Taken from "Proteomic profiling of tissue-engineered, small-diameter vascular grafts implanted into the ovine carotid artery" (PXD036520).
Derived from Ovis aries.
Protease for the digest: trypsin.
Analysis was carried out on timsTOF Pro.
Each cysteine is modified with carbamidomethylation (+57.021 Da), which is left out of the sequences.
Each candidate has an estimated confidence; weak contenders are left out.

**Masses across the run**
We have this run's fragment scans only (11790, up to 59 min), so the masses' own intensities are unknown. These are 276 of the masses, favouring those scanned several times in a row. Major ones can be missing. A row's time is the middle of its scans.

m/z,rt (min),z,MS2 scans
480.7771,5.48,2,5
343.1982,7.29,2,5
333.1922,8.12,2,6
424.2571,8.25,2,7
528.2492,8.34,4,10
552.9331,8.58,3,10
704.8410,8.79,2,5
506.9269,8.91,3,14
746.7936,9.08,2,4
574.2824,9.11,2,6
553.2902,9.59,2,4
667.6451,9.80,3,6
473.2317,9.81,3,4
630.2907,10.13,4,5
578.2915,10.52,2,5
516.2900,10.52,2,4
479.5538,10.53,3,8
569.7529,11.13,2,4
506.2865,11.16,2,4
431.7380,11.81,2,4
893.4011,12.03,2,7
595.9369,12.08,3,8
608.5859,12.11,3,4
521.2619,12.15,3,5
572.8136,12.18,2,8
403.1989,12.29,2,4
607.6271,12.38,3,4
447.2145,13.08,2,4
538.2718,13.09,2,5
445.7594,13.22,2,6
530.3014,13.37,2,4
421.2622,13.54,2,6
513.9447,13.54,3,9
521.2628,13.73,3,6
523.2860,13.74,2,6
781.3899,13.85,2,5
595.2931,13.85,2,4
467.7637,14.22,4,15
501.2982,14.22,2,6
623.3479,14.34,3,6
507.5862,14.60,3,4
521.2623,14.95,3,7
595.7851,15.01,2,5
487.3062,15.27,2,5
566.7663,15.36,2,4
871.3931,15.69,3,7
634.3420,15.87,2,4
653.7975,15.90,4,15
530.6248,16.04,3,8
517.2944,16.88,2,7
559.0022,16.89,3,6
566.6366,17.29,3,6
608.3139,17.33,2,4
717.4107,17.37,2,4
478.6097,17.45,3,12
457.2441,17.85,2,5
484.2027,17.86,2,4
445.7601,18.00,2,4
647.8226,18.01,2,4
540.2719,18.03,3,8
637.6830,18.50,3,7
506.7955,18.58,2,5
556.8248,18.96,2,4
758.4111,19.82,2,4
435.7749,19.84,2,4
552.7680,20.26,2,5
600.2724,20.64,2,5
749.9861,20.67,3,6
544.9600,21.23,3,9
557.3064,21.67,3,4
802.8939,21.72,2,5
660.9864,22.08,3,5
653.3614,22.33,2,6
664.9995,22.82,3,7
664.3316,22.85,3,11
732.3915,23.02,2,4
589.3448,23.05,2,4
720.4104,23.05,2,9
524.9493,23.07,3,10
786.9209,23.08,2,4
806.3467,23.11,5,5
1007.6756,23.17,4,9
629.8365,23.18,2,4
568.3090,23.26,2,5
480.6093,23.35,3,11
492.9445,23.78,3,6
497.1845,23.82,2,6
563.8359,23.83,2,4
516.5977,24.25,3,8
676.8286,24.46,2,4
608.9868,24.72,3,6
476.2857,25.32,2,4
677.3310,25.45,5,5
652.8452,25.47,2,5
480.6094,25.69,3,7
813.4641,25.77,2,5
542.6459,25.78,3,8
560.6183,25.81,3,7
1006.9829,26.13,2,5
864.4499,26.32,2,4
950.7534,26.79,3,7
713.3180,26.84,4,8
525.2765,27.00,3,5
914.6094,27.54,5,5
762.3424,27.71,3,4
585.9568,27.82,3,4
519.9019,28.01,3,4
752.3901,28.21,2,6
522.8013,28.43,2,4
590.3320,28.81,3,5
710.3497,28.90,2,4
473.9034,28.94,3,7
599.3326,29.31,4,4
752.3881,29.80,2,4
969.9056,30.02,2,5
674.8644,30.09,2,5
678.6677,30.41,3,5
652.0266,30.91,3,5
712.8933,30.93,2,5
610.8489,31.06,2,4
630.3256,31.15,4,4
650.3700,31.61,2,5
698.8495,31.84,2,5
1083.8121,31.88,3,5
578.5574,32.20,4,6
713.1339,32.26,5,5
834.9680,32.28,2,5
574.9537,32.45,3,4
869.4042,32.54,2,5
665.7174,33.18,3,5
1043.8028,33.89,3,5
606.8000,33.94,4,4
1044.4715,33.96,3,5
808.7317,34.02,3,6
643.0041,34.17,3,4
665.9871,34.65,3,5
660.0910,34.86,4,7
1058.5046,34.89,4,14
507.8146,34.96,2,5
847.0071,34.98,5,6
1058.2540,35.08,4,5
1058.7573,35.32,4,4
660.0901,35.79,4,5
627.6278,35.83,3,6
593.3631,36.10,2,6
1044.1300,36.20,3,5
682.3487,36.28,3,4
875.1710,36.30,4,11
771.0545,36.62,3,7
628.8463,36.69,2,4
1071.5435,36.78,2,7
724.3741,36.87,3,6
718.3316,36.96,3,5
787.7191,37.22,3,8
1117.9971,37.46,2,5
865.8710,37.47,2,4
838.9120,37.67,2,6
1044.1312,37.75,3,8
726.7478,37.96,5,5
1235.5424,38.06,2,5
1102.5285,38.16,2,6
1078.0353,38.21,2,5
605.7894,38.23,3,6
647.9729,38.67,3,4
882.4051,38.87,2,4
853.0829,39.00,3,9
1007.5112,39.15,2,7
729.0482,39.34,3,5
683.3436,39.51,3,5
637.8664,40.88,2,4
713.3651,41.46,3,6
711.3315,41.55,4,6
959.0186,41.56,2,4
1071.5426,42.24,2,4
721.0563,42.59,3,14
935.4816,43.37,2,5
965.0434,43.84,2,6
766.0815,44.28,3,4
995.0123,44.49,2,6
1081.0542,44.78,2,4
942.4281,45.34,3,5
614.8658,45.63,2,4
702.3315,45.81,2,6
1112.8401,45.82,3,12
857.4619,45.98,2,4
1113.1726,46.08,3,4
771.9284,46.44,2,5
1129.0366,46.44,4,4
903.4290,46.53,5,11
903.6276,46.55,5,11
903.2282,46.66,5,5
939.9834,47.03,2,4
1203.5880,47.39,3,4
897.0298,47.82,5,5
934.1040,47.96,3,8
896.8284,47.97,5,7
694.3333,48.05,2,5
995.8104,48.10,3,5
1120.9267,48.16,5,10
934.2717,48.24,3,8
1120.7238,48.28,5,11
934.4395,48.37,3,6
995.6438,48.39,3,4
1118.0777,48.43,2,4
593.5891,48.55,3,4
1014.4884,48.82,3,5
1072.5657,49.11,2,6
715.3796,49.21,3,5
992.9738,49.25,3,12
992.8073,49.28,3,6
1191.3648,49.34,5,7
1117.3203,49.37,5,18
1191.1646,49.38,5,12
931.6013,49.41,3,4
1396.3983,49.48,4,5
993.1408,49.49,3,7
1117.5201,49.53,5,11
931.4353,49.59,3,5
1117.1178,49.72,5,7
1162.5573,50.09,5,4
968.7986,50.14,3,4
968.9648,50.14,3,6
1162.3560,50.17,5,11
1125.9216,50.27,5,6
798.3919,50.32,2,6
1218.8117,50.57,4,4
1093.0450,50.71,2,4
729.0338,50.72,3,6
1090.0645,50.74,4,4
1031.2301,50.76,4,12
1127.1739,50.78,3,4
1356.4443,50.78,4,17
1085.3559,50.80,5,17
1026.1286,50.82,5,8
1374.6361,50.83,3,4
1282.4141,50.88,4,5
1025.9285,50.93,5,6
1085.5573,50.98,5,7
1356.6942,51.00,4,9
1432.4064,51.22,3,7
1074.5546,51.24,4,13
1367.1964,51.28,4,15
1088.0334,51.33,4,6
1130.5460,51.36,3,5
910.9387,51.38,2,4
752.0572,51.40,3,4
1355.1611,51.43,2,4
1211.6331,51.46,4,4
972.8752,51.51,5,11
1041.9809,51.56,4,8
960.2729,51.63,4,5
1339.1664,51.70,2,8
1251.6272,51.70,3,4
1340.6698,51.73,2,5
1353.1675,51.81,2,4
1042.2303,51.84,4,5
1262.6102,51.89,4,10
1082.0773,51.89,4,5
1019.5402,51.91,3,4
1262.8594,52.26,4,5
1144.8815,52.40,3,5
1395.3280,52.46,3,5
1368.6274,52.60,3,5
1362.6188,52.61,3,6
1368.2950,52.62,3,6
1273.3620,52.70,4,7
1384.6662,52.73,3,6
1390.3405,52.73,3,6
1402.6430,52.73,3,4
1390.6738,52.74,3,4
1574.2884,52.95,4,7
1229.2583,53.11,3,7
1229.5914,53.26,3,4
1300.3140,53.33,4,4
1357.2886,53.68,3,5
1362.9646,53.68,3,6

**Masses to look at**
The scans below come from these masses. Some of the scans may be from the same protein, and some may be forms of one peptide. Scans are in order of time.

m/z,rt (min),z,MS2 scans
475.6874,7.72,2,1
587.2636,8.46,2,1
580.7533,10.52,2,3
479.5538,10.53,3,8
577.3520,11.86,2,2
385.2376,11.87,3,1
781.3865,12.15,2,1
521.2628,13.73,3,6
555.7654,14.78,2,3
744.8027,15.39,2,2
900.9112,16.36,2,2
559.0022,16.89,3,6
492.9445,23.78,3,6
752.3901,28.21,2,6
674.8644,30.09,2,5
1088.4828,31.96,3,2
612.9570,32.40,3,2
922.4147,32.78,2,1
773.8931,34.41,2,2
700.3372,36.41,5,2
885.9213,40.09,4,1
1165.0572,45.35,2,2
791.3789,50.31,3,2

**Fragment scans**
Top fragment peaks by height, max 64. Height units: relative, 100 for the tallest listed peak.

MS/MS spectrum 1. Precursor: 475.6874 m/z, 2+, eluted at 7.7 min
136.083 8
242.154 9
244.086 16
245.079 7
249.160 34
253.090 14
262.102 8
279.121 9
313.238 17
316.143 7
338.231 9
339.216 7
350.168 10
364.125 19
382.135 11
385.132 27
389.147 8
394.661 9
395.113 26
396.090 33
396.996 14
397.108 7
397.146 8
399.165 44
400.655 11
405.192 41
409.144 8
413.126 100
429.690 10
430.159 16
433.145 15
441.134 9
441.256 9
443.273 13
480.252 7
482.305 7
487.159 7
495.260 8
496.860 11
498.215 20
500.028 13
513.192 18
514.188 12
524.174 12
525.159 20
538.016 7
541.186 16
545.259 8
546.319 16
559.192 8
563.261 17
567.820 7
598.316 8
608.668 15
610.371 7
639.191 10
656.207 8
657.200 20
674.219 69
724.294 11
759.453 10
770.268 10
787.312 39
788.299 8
Explained peaks:
- y2 +QD, 262.102
- y3 +H, 399.165
- y4 +D, 514.188
- y5 +C, 674.219
- y6 +I, 787.312
- y2-17, 245.079
- y3-17, 382.135
- y5-18, 656.207
- y5-17, 657.200
- y6-17, 770.268
- b6-17^2, 400.655
- a2, 249.160
- internal ICD, 389.147
- internal CDH, 413.126
Interpretation: YICDHQD [99%]
Source protein: Albumin (ALB, P14639)

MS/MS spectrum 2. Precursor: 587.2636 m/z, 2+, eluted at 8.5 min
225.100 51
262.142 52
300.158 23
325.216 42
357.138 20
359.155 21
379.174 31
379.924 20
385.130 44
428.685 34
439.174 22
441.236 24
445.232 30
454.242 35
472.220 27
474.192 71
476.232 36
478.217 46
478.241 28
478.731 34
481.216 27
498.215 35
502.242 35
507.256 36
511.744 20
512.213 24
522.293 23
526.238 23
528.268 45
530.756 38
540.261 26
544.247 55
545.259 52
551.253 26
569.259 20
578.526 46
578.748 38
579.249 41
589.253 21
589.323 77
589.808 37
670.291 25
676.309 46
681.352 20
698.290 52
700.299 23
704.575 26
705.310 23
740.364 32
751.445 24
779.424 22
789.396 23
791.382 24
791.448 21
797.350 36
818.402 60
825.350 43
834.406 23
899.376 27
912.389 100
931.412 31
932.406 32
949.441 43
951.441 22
Explained peaks:
- y2 +KD, 262.142
- y4 +VD, 476.232
- y6 +AE, 676.309
- y7 +I, 789.396
- y8 +C, 949.441
- b2 +SH, 225.100
- b3 +C, 385.130
- b4 +I, 498.215
- b5 +A, 569.259
- b6 +E, 698.290
- b7 +V, 797.350
- b8 +D, 912.389
- y3-18, 359.155
- y8-18, 931.412
- y8-17, 932.406
- b9-18^2, 511.744
- a3, 357.138
- precursor-17^2, 578.748
- internal AEV, 300.158
- precursor-17^2 isotope, 579.249
Interpretation: SHCIAEVDKD [99%]
Source protein: Albumin (ALB, P14639)

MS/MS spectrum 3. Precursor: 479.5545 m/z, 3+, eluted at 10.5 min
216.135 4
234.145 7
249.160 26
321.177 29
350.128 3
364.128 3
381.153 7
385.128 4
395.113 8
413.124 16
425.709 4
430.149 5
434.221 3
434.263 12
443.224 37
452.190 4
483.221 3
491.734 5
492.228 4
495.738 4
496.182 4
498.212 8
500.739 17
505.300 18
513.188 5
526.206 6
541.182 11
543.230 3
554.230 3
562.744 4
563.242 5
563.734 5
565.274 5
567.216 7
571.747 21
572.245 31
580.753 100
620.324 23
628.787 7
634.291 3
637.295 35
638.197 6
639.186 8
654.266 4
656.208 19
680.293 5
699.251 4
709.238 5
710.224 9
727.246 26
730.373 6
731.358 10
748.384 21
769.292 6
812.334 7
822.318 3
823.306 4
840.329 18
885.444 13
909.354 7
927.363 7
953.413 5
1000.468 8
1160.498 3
Compared with scan 1, the neutral mass is about 486.28 Da heavier. Moved by the same mass: that scan's y2 to 748.384 (y7 here), y3 to 885.444 (y8 here), y4 to 1000.468 (y9 here), y5 to 1160.498 (y10 here).
Explained peaks:
- y2 +SK, 234.145
- y3 +S, 321.177
- y4 +L, 434.263
- y5 +A, 505.300
- y6 +D, 620.324
- y7 +Q, 748.384
- y8 +H, 885.444
- y8^2, 443.224
- y9 +D, 1000.468
- y9^2, 500.739
- y10 +C, 1160.498
- y10^2, 580.753
- y11^2 +I, 637.295
- y2-18, 216.135
- y7-18, 730.373
- y7-17, 731.358
- y8-18^2, 434.221
- y9-18^2, 491.734
- y9-17^2, 492.228
- y10-18^2, 571.747
- y10-17^2, 572.245
- y11-17^2, 628.787
- a2, 249.160
- internal DHQ, 381.153
- internal CDH, 413.124
- internal HQDA, 452.190
- internal DHQD, 496.182
- internal ICDH, 526.206
- internal CDHQ, 541.182
Interpretation: YICDHQDALSSK [99%]
Source protein: Albumin (ALB, P14639)

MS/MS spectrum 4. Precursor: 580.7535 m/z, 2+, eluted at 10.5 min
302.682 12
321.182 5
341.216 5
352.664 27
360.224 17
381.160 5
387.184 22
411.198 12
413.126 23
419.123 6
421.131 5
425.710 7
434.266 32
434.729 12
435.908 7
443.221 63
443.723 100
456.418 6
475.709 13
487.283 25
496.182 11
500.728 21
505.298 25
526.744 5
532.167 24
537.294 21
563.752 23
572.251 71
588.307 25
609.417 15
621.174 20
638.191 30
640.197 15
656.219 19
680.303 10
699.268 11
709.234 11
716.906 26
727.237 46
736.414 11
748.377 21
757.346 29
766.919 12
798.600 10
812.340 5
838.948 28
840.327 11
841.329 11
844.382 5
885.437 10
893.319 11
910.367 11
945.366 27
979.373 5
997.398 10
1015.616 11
Against scan 3, this peptide measures about 276.15 Da lighter. Recurring here: scan 3's y3, y4, y5, y7, y8 and y8^2.
Explained peaks:
- y3 +SSK, 321.182
- y4 +L, 434.266
- y5 +A, 505.298
- y7 +QD, 748.377
- y8 +H, 885.437
- y8^2, 443.221
- b3 +CDH, 413.126
- b5 +QD, 656.219
- b6 +A, 727.237
- b7 +L, 840.327
- y5-18, 487.283
- b5-18, 638.191
- b6-18, 709.234
- precursor-17^2, 572.251
- internal DALS, 387.184
- b7 isotope, 841.329
Interpretation: CDHQDALSSK [98%]
Source protein: Albumin (ALB, P14639)

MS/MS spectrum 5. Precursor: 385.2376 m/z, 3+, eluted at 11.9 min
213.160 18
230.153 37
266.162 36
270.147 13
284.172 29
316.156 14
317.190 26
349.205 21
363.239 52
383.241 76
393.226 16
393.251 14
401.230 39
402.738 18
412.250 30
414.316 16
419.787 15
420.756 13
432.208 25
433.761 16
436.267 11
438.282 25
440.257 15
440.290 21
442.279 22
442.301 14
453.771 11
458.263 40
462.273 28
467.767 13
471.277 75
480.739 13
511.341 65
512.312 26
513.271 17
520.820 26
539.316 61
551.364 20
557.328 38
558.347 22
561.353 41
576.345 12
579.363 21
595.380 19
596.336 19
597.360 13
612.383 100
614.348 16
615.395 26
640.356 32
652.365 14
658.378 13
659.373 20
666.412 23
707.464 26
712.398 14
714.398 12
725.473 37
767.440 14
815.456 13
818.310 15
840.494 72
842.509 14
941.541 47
Explained peaks:
- y2 +HK, 284.172
- y3 +V, 383.241
- y4 +K, 511.341
- y5 +T, 612.383
- y6 +L, 725.473
- y6^2, 363.239
- y7 +D, 840.494
- y7^2, 420.756
- y8 +T, 941.541
- y8^2, 471.277
- b2 +IV, 213.160
- y2-18, 266.162
- y6-18, 707.464
- y8-18^2, 462.273
- internal LTKV, 442.301
- internal DLTK, 458.263
Interpretation: IVTDLTKVHK [50%]; LVTDLTKVHK [50%]
Source protein: Albumin (ALB, P14639)

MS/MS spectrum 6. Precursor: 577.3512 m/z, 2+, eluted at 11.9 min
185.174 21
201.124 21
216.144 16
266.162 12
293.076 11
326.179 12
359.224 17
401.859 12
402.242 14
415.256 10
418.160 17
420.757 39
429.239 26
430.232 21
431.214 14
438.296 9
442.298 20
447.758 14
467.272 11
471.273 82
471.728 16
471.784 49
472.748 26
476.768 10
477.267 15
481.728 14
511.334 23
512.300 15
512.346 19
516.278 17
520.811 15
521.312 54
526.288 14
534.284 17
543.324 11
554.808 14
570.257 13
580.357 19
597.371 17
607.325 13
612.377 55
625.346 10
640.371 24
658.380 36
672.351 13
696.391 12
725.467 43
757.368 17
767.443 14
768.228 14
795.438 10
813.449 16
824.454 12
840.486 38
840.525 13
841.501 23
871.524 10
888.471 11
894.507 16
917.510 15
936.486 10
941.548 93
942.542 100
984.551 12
Explained peaks:
- y4, 511.334
- y5 +T, 612.377
- y6 +L, 725.467
- y7 +D, 840.486
- y7^2, 420.757
- y8 +T, 941.548
- y8^2, 471.273
- y9^2 +V, 520.811
- b4, 429.239
- y2-18, 266.162
- y9-17^2, 512.300
- b6-18, 625.346
- internal TDLT, 431.214
Interpretation: IVTDLTKVHK [50%]; LVTDLTKVHK [50%]
Source protein: Albumin (ALB, P14639)

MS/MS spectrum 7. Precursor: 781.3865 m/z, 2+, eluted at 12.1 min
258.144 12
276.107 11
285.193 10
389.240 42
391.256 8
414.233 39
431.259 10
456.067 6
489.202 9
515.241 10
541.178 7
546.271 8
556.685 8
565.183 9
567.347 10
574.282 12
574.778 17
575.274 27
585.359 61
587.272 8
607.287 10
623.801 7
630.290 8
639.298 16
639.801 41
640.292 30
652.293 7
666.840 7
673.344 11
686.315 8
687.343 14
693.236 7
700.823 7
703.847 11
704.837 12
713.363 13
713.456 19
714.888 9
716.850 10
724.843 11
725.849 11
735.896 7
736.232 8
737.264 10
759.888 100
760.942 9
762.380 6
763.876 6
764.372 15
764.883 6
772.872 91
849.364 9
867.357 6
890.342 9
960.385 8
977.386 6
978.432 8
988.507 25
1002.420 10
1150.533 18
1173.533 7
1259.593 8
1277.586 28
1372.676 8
Explained peaks:
- y3 +LEK, 389.240
- y5 +PV, 585.359
- y6 +K, 713.456
- y8 +CD, 988.507
- y9^2 +C, 574.778
- y10 +E, 1277.586
- y10^2, 639.298
- y11^2 +K[Carbamyl], 724.843
- b2 +LK[Carbamyl], 285.193
- b3 +E, 414.233
- b9, 1173.533
- b9^2, 587.272
- y2-18, 258.144
- y5-18, 567.347
- y10-18, 1259.593
- y10-18^2, 630.290
- b7-17, 960.385
- precursor-17^2, 772.872
Interpretation: LK[Carbamyl]ECCDKPVLEK [85%]; [Carbamyl]-LKECCDKPVLEK [5%]
Source protein: Albumin (ALB, P14639)

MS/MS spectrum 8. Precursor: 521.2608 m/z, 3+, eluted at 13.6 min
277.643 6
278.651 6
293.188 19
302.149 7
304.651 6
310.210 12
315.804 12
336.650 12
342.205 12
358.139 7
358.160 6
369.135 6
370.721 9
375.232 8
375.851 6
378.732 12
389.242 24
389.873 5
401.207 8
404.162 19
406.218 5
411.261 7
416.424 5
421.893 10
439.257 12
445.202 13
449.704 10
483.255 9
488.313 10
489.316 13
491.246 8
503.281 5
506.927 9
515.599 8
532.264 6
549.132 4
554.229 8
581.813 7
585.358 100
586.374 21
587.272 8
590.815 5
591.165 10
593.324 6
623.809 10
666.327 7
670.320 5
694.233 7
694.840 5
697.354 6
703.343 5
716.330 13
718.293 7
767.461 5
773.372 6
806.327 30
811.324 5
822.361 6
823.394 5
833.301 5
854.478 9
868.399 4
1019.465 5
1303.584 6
Explained peaks:
- y3 +LEK, 389.242
- y4 +V, 488.313
- y5 +P, 585.358
- y5^2, 293.188
- y6^2 +K[Carbamyl], 378.732
- b6, 806.327
- b9^2 +K[Carbamyl]PV, 587.272
- y7-17, 854.478
- y10-17, 1303.584
- y11-17^2, 716.330
- precursor-17^3, 515.599
- internal VLE, 342.205
- internal PVLE, 439.257
Interpretation: LKECCDK[Carbamyl]PVLEK [40%]
Source protein: Albumin (ALB, P14639), if the peptide is right

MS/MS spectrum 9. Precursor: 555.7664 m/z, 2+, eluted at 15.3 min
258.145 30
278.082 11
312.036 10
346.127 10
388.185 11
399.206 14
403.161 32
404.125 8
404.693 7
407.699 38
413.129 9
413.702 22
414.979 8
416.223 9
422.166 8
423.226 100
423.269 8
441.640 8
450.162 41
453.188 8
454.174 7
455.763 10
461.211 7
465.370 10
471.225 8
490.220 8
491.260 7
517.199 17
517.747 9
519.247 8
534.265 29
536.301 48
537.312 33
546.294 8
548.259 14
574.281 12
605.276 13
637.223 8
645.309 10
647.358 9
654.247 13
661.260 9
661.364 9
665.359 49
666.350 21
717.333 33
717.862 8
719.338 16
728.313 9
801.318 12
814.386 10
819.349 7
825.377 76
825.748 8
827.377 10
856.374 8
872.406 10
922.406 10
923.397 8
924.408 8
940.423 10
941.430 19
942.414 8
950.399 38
Explained peaks:
- y3 +FEK, 423.226
- y4 +L, 536.301
- y5 +E, 665.359
- y6 +C, 825.377
- y2-18, 258.145
- y7-17, 922.406
- y7-18^2, 461.211
- internal NCE, 404.125
- internal ELFE, 519.247
Interpretation: K[Carbamyl]NCELFEK [85%]
Source protein: Albumin (ALB, P14639)

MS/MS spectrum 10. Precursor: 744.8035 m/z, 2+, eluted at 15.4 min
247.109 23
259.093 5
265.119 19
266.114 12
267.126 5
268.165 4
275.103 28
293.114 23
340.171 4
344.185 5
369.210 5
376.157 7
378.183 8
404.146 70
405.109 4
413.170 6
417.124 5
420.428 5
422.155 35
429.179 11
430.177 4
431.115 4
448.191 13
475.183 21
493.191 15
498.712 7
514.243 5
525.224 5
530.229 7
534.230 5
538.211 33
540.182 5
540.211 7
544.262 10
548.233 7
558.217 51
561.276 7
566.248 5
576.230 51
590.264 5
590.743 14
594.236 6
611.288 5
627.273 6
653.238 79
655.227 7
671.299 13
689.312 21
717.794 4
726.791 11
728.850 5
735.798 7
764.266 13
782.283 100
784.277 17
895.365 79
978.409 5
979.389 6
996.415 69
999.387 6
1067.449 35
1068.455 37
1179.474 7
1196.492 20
Explained peaks:
- y3 +CAK, 378.183
- y4 +C, 538.211
- y5 +D, 653.238
- y6 +E, 782.283
- y7 +L, 895.365
- y7^2, 448.191
- y8 +T, 996.415
- y8^2, 498.712
- y9 +A, 1067.449
- y9^2, 534.230
- y10 +E, 1196.492
- b2 +EY, 293.114
- b3 +E, 422.155
- b4 +A, 493.191
- b5 +T, 594.236
- y6-18, 764.266
- y8-18, 978.409
- y8-17, 979.389
- y9-18^2, 525.224
- y10-17, 1179.474
- b2-18, 275.103
- b3-18, 404.146
- b4-18, 475.183
- b5-18, 576.230
- b6-18, 689.312
- a2, 265.119
- a5, 566.248
- precursor-18^2, 735.798
- internal EDC, 405.109
- y9 isotope, 1068.455
Interpretation: EYEATLEDCCAK [99%]
Source protein: Albumin (ALB, P14639)

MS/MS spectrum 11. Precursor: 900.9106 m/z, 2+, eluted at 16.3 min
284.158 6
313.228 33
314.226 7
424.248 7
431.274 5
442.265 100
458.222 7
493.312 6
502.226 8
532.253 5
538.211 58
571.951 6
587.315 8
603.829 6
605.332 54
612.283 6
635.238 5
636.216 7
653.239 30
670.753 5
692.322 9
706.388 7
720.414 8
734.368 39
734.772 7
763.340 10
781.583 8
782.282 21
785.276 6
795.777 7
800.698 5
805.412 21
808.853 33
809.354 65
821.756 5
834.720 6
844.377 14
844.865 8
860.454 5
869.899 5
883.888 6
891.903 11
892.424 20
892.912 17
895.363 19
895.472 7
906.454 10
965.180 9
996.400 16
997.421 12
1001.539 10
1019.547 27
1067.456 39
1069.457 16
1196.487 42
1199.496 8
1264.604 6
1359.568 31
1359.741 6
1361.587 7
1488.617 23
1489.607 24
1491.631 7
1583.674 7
Compared with scan 10, the neutral mass is about 312.21 Da heavier. Shared peaks include that scan's y4, y5, y6, y7, y8, y9 and y10. Shifted by that mass: scan 10's b2 to 605.332 (b5 here), b3 to 734.368 (b6 here), b4 to 805.412 (b7 here), b5 to 906.454 (b8 here).
Explained peaks:
- y4, 538.211
- y5 +D, 653.239
- y6 +E, 782.282
- y7 +L, 895.363
- y8 +T, 996.400
- y9 +A, 1067.456
- y10 +E, 1196.487
- y11 +Y, 1359.568
- y12 +E, 1488.617
- y13^2 +K, 808.853
- y14^2 +A, 844.377
- b3 +LAK, 313.228
- b4 +E, 442.265
- b5 +Y, 605.332
- b6 +E, 734.368
- b7 +A, 805.412
- b8 +T, 906.454
- b9 +L, 1019.547
- b13, 1583.674
- y5-18, 635.238
- y5-17, 636.216
- b4-18, 424.248
- b5-18, 587.315
- b9-18, 1001.539
- precursor-18^2, 891.903
Interpretation: LAKEYEATLEDCCAK [99%]
Source protein: Albumin (ALB, P14639)

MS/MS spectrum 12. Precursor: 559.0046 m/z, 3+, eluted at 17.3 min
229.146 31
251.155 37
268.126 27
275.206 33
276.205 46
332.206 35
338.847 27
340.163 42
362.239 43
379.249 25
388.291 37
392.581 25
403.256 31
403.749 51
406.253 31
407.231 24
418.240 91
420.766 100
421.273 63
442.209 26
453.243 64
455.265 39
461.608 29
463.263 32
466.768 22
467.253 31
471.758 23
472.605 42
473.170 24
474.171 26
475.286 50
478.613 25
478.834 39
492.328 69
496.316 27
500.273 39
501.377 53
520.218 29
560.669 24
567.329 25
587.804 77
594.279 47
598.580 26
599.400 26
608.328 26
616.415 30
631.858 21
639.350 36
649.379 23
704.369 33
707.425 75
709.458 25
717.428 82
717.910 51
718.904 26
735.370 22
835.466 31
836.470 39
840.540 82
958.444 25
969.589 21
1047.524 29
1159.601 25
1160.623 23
Explained peaks:
- y2 +KK, 275.206
- y3 +I, 388.291
- y4 +L, 501.377
- y7 +PQN, 840.540
- y7^2, 420.766
- y8 +E, 969.589
- b3 +LKH, 379.249
- b4 +L, 492.328
- b7 +VDE, 835.466
- b7^2, 418.240
- b8^2 +P, 466.768
- b10^2 +QN, 587.804
- internal PQN, 340.163
- internal PQNL, 453.243
Interpretation: LKHLVDEPQNLIKK [99%]
Source protein: Albumin (ALB, P14639)

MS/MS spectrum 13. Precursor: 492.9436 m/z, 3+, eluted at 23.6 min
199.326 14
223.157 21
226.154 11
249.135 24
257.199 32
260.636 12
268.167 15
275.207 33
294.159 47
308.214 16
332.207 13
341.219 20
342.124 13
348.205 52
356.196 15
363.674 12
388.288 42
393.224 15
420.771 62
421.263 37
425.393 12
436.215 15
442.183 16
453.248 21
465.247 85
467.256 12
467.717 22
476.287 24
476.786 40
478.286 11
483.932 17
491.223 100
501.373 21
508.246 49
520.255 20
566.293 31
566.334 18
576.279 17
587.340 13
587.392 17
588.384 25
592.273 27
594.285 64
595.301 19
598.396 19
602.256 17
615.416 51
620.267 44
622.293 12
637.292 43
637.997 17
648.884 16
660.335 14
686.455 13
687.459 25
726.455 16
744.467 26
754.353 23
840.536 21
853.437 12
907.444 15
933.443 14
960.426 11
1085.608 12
Against scan 12, the neutral mass is about 198.18 Da lighter. The peaks in common include scan 12's y2, y3, y4, y7 and y7^2. Moved by the same mass: that scan's b7 to 637.292 (b5 here).
Explained peaks:
- y2 +KK, 275.207
- y3 +I, 388.288
- y4 +L, 501.373
- y5 +N, 615.416
- y5^2, 308.214
- y7 +PQ, 840.536
- y7^2, 420.771
- y11^2, 648.884
- b2 +[Carbamyl]-HL, 294.159
- b3 +V, 393.224
- b4 +D, 508.246
- b5 +E, 637.292
- y2-18, 257.199
- y5-17, 598.396
- y6-17, 726.455
- y8-18^2, 476.287
- y8-17^2, 476.786
- internal NLI, 341.219
- internal PQNL, 453.248
Interpretation: [Carbamyl]-HLVDEPQNLIKK [80%]
Source protein: Albumin (ALB, P14639), if the peptide is right

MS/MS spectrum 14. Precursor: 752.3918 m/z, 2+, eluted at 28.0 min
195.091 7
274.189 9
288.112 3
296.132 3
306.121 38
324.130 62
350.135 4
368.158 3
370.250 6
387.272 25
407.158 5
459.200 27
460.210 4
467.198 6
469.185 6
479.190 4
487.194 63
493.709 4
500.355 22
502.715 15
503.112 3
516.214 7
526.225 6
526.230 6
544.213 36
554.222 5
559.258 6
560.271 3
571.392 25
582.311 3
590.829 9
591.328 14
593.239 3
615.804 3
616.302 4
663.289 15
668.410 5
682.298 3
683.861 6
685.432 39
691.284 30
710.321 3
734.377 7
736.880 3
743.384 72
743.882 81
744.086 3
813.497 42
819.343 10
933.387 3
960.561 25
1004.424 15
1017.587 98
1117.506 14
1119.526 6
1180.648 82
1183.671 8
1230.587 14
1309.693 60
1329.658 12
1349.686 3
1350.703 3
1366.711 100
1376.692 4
Explained peaks:
- y2 +VR, 274.189
- y3 +I, 387.272
- y4 +L, 500.355
- y5 +A, 571.392
- y6 +N, 685.432
- y7 +Q, 813.497
- y8 +F, 960.561
- y9 +G, 1017.587
- y10 +Y, 1180.648
- y10^2, 590.829
- y11 +E, 1309.693
- y12 +G, 1366.711
- y12^2, 683.861
- b3 +HGE, 324.130
- b4 +Y, 487.194
- b5 +G, 544.213
- b6 +F, 691.284
- b7 +Q, 819.343
- b8 +N, 933.387
- b8^2, 467.198
- b9 +A, 1004.424
- b9^2, 502.715
- b10 +L, 1117.506
- b10^2, 559.258
- b11 +I, 1230.587
- b11^2, 615.804
- b12 +V, 1329.658
- y3-17, 370.250
- y6-17, 668.410
- y10-17^2, 582.311
- y12-17, 1349.686
- b3-18, 306.121
- b4-18, 469.185
- b9-18^2, 493.709
- a3, 296.132
- a4, 459.200
- a6, 663.289
- precursor-18^2, 743.384
- precursor-17^2, 743.882
- internal GEY, 350.135
- internal GEYG, 407.158
- y10^2 isotope, 591.328
- b11^2 isotope, 616.302
Interpretation: HGEYGFQNALIVR [99%]
Source protein: Albumin (ALB, P14639)

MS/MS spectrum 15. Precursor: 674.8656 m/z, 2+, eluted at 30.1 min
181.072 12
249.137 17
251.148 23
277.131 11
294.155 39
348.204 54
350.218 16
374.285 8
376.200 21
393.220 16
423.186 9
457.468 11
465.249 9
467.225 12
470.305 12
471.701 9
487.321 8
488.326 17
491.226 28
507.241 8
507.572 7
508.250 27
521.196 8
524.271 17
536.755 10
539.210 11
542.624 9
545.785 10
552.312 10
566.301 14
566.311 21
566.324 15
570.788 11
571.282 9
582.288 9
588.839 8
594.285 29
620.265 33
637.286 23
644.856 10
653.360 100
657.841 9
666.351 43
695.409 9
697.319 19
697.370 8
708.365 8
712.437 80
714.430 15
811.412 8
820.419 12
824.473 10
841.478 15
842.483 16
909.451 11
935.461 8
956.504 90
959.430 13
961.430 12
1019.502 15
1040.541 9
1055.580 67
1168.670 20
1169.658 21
Explained peaks:
- y4, 487.321
- y6 +PQ, 712.437
- y7 +E, 841.478
- y8 +D, 956.504
- y9 +V, 1055.580
- y10 +L, 1168.670
- b1 +[Carbamyl]-H, 181.072
- b2 +L, 294.155
- b3 +V, 393.220
- b4 +D, 508.250
- b5 +E, 637.286
- y4-17, 470.305
- y6-17, 695.409
- y6-17^2, 348.204
- b7-17^2, 423.186
- b8-17, 959.430
- b9-17^2, 536.755
- precursor-17^2, 666.351
- y7 isotope, 842.483
Interpretation: [Carbamyl]-HLVDEPQNLIK [90%]
Source protein: Albumin (ALB, P14639)

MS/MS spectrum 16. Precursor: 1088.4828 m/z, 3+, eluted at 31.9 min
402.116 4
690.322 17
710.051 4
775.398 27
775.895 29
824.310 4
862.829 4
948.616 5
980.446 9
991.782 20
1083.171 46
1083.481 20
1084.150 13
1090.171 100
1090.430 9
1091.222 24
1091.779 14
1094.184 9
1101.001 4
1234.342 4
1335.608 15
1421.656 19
Explained peaks:
- y13^2, 775.398
- y22^2, 1335.608
- y24^2 +AT, 1421.656
- b18^2, 1090.430
- y13^2 isotope, 775.895
Interpretation: EYEATLEDCCAKEDPHACYATVFDKLK [60%]
Source protein: Albumin (ALB, P14639), if the peptide is right

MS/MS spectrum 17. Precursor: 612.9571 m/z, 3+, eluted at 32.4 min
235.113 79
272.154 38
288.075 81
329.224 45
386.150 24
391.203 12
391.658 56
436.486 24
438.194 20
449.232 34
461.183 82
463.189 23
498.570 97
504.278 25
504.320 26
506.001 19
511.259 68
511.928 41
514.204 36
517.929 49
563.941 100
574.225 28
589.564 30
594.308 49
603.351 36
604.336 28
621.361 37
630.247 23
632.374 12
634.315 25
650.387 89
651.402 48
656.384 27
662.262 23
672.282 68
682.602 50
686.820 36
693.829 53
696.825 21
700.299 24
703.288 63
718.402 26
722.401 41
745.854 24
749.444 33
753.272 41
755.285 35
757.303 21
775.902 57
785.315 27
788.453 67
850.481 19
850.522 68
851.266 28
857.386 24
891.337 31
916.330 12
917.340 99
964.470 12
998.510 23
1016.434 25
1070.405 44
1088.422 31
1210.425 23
Explained peaks: no assignments
Interpretation: no confident match

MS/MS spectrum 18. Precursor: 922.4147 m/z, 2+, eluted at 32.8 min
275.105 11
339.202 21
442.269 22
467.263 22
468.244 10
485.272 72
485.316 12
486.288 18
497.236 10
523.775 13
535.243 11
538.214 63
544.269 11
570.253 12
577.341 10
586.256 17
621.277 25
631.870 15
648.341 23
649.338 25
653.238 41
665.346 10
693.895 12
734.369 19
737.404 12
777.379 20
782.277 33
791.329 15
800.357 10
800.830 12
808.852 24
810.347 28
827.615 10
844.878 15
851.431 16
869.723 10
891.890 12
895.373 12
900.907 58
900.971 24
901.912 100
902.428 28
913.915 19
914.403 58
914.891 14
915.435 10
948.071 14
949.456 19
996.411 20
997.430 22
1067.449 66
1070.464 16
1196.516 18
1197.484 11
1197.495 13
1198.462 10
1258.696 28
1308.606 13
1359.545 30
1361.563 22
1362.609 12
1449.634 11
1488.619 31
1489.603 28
Against scan 11, the neutral mass is about 43.01 Da heavier. The peaks in common include that scan's y5, y6, y7, y8, y9, y11, y12 and y13^2. Shifted by that mass: scan 11's b4 to 485.272, b5 to 648.341, b6 to 777.379, b8 to 949.456.
Explained peaks:
- y4, 538.214
- y5 +D, 653.238
- y6 +E, 782.277
- y7 +L, 895.373
- y8 +T, 996.411
- y9 +A, 1067.449
- y10 +E, 1196.516
- y11 +Y, 1359.545
- y12 +E, 1488.619
- y13^2 +K, 808.852
- b4, 485.272
- b5 +Y, 648.341
- b6 +E, 777.379
- b8 +AT, 949.456
- b3-17, 339.202
- b4-18, 467.263
- b4-17, 468.244
- b12-17, 1449.634
- precursor-17^2, 913.915
Interpretation: [Carbamyl]-LAKEYEATLEDCCAK [80%]
Source protein: Albumin (ALB, P14639), if the peptide is right

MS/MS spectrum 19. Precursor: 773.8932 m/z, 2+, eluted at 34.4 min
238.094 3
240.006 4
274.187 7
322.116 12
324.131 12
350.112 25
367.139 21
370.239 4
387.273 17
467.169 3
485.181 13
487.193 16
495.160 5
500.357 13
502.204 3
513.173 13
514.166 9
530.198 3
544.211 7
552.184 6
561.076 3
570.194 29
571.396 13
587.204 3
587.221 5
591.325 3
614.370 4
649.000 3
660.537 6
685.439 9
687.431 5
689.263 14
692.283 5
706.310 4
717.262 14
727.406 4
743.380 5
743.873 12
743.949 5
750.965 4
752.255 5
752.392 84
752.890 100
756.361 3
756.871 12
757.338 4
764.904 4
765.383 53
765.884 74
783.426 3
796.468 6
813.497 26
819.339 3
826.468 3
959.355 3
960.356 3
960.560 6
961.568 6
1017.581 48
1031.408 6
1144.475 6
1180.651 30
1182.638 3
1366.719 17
Compared with scan 14, the neutral mass is about 43.00 Da heavier. Recurring here: scan 14's y4, y5, y6, y7, y8, y9, y10 and y12. Shifted by that mass: scan 14's b3 to 367.139, b4 to 530.198, b5 to 587.221.
Explained peaks:
- y2 +VR, 274.187
- y3 +I, 387.273
- y4 +L, 500.357
- y5 +A, 571.396
- y6 +N, 685.439
- y7 +Q, 813.497
- y8 +F, 960.560
- y9 +G, 1017.581
- y10 +Y, 1180.651
- y12 +GE, 1366.719
- b2 +[Carbamyl]-HG, 238.094
- b3 +E, 367.139
- b4 +Y, 530.198
- b5 +G, 587.221
- y3-17, 370.239
- y7-17, 796.468
- b8-17, 959.355
- a4, 502.204
- precursor-17^2, 765.383
- precursor-17^2 isotope, 765.884
- b8-17 isotope, 960.356
- y8 isotope, 961.568
Interpretation: [Carbamyl]-HGEYGFQNALIVR [90%]
Source protein: Albumin (ALB, P14639)

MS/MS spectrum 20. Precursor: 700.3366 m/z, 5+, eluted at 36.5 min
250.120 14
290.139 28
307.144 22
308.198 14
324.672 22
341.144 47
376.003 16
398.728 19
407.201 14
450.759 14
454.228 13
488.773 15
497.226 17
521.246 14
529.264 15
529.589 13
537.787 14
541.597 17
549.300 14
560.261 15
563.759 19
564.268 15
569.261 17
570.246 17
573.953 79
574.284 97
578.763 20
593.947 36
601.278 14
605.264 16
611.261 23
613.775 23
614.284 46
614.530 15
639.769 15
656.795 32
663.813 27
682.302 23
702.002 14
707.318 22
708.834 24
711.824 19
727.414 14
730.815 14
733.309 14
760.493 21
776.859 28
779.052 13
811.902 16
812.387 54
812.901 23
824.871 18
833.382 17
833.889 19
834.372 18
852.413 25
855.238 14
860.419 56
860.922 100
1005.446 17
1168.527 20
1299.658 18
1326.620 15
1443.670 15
Explained peaks:
- y2 +CK, 307.144
- y14^2, 811.902
- y14^3, 541.597
- y15^2 +P, 860.419
- y15^3, 573.953
- b5, 569.261
- b11^2, 613.775
- b13^2 +VP, 711.824
- b15^2 +EN, 833.382
- b11-17^2, 605.264
- b15-17^2, 824.871
- y15^3 isotope, 574.284
- b15^2 isotope, 833.889
- y15^2 isotope, 860.922
Interpretation: SHCIAEVDKDAVPENLPPLTADFAEDKEVCK [60%]
Source protein: Albumin (ALB, P14639), if the peptide is right

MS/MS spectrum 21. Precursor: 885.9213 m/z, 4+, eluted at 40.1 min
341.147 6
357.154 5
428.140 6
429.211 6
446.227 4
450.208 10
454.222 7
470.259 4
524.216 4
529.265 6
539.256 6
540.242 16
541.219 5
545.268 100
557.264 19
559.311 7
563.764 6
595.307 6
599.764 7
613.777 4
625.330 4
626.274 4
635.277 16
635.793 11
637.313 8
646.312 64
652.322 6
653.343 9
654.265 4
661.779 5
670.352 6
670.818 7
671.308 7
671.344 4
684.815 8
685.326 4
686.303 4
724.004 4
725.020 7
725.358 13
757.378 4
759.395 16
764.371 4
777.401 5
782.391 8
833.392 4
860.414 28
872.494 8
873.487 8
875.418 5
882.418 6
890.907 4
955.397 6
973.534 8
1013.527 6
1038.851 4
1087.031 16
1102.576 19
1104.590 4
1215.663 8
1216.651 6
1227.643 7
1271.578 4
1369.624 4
Explained peaks:
- y7^2, 454.222
- y15^2, 860.414
- y19^2, 1087.031
- y19^3, 725.020
- b3 +[Carbamyl]-SHC, 428.140
- b4 +I, 541.219
- b8, 955.397
- b10^2 +KD, 599.764
- b11^2 +A, 635.277
- b12^2 +V, 684.815
- b11-18^2, 626.274
- internal PEN, 341.147
- internal PPLTAD, 595.307
- y19^3 isotope, 725.358
Interpretation: [Carbamyl]-SHCIAEVDKDAVPENLPPLTADFAEDKEVCK [25%]
Source protein: Albumin (ALB, P14639), if the peptide is right

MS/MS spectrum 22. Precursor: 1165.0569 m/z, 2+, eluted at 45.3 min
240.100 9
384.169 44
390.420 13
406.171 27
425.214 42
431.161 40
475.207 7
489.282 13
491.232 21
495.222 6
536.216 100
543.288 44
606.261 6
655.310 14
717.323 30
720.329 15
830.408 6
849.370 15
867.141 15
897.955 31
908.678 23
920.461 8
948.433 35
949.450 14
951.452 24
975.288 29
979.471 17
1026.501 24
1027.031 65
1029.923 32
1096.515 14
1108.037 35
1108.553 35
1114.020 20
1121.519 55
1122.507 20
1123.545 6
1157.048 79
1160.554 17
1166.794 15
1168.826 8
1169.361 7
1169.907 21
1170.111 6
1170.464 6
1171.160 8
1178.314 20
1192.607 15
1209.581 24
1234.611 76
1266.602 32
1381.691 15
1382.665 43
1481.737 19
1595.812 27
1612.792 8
Explained peaks:
- y3 +YSR, 425.214
- y5 +YE, 717.323
- y6 +L, 830.408
- y9 +GSF, 1121.519
- y10 +L, 1234.611
- y11 +F, 1381.691
- y15^2, 897.955
- y17^2 +QE, 1026.501
- y18^2 +Y, 1108.037
- b3 +NYQ, 406.171
- b5 +EA, 606.261
- b7 +KD, 849.370
- b8 +V, 948.433
- b14, 1612.792
Interpretation: NYQEAKDVFLGSFLYEYSR [99%]
Source protein: Albumin (ALB, P14639)

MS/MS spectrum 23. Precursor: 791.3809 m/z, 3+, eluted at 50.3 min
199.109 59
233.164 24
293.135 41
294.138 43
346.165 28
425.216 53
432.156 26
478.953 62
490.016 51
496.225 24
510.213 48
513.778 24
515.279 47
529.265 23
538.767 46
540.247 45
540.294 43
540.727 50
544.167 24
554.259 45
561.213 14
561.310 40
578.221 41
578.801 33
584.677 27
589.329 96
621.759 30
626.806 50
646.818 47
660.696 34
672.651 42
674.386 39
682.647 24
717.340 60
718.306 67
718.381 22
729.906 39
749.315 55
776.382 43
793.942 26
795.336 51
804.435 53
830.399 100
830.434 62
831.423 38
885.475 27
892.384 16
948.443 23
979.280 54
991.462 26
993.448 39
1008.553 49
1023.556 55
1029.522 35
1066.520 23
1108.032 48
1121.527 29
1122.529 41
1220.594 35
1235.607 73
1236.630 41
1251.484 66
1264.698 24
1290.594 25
Explained peaks:
- y3 +YSR, 425.216
- y4 +E, 554.259
- y6 +LY, 830.399
- y9 +GSF, 1121.527
- y18^2, 1108.032
- b4, 578.221
- b7 +AKD, 892.384
- b8 +V, 991.462
- b8^2, 496.225
- b3-17, 432.156
- b11-18, 1290.594
Interpretation: [Carbamyl]-NYQEAKDVFLGSFLYEYSR [35%]
Source protein: Albumin (ALB, P14639), if the peptide is right

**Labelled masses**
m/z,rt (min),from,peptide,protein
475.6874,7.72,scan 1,YICDHQD,ALB
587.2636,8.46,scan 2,SHCIAEVDKD,ALB
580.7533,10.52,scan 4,CDHQDALSSK,ALB
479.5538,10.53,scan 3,YICDHQDALSSK,ALB
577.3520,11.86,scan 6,IVTDLTKVHK (I or L uncertain),ALB
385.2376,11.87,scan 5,IVTDLTKVHK (I or L uncertain),ALB
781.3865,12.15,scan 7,LK[Carbamyl]ECCDKPVLEK (site uncertain),ALB
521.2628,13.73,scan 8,LKECCDK[Carbamyl]PVLEK (only a guess),"ALB, if the peptide is right"
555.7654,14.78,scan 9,K[Carbamyl]NCELFEK,ALB
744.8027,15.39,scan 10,EYEATLEDCCAK,ALB
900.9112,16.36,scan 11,LAKEYEATLEDCCAK,ALB
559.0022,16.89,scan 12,LKHLVDEPQNLIKK,ALB
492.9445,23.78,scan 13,[Carbamyl]-HLVDEPQNLIKK (uncertain),"ALB, if the peptide is right"
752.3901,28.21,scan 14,HGEYGFQNALIVR,ALB
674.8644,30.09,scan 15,[Carbamyl]-HLVDEPQNLIK,ALB
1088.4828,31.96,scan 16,EYEATLEDCCAKEDPHACYATVFDKLK (uncertain),"ALB, if the peptide is right"
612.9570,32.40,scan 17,not assigned,-
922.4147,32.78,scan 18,[Carbamyl]-LAKEYEATLEDCCAK (uncertain),"ALB, if the peptide is right"
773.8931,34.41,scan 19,[Carbamyl]-HGEYGFQNALIVR,ALB
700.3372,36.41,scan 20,SHCIAEVDKDAVPENLPPLTADFAEDKEVCK (uncertain),"ALB, if the peptide is right"
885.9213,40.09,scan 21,[Carbamyl]-SHCIAEVDKDAVPENLPPLTADFAEDKEVCK (only a guess),"ALB, if the peptide is right"
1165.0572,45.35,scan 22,NYQEAKDVFLGSFLYEYSR,ALB
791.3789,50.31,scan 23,[Carbamyl]-NYQEAKDVFLGSFLYEYSR (only a guess),"ALB, if the peptide is right"

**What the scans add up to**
- Scans 1, 2, 3, 4, 5, 6, 7, 9, 10, 11, 12, 14, 15, 19 and 22: 13 peptides of Albumin (ALB, P14639). These scans cover residues 257-266, 286-319, 341-359, 372-386 and 400-433 of its 607 residues. Scans 8, 13, 16, 18, 20, 21 and 23 may belong here too.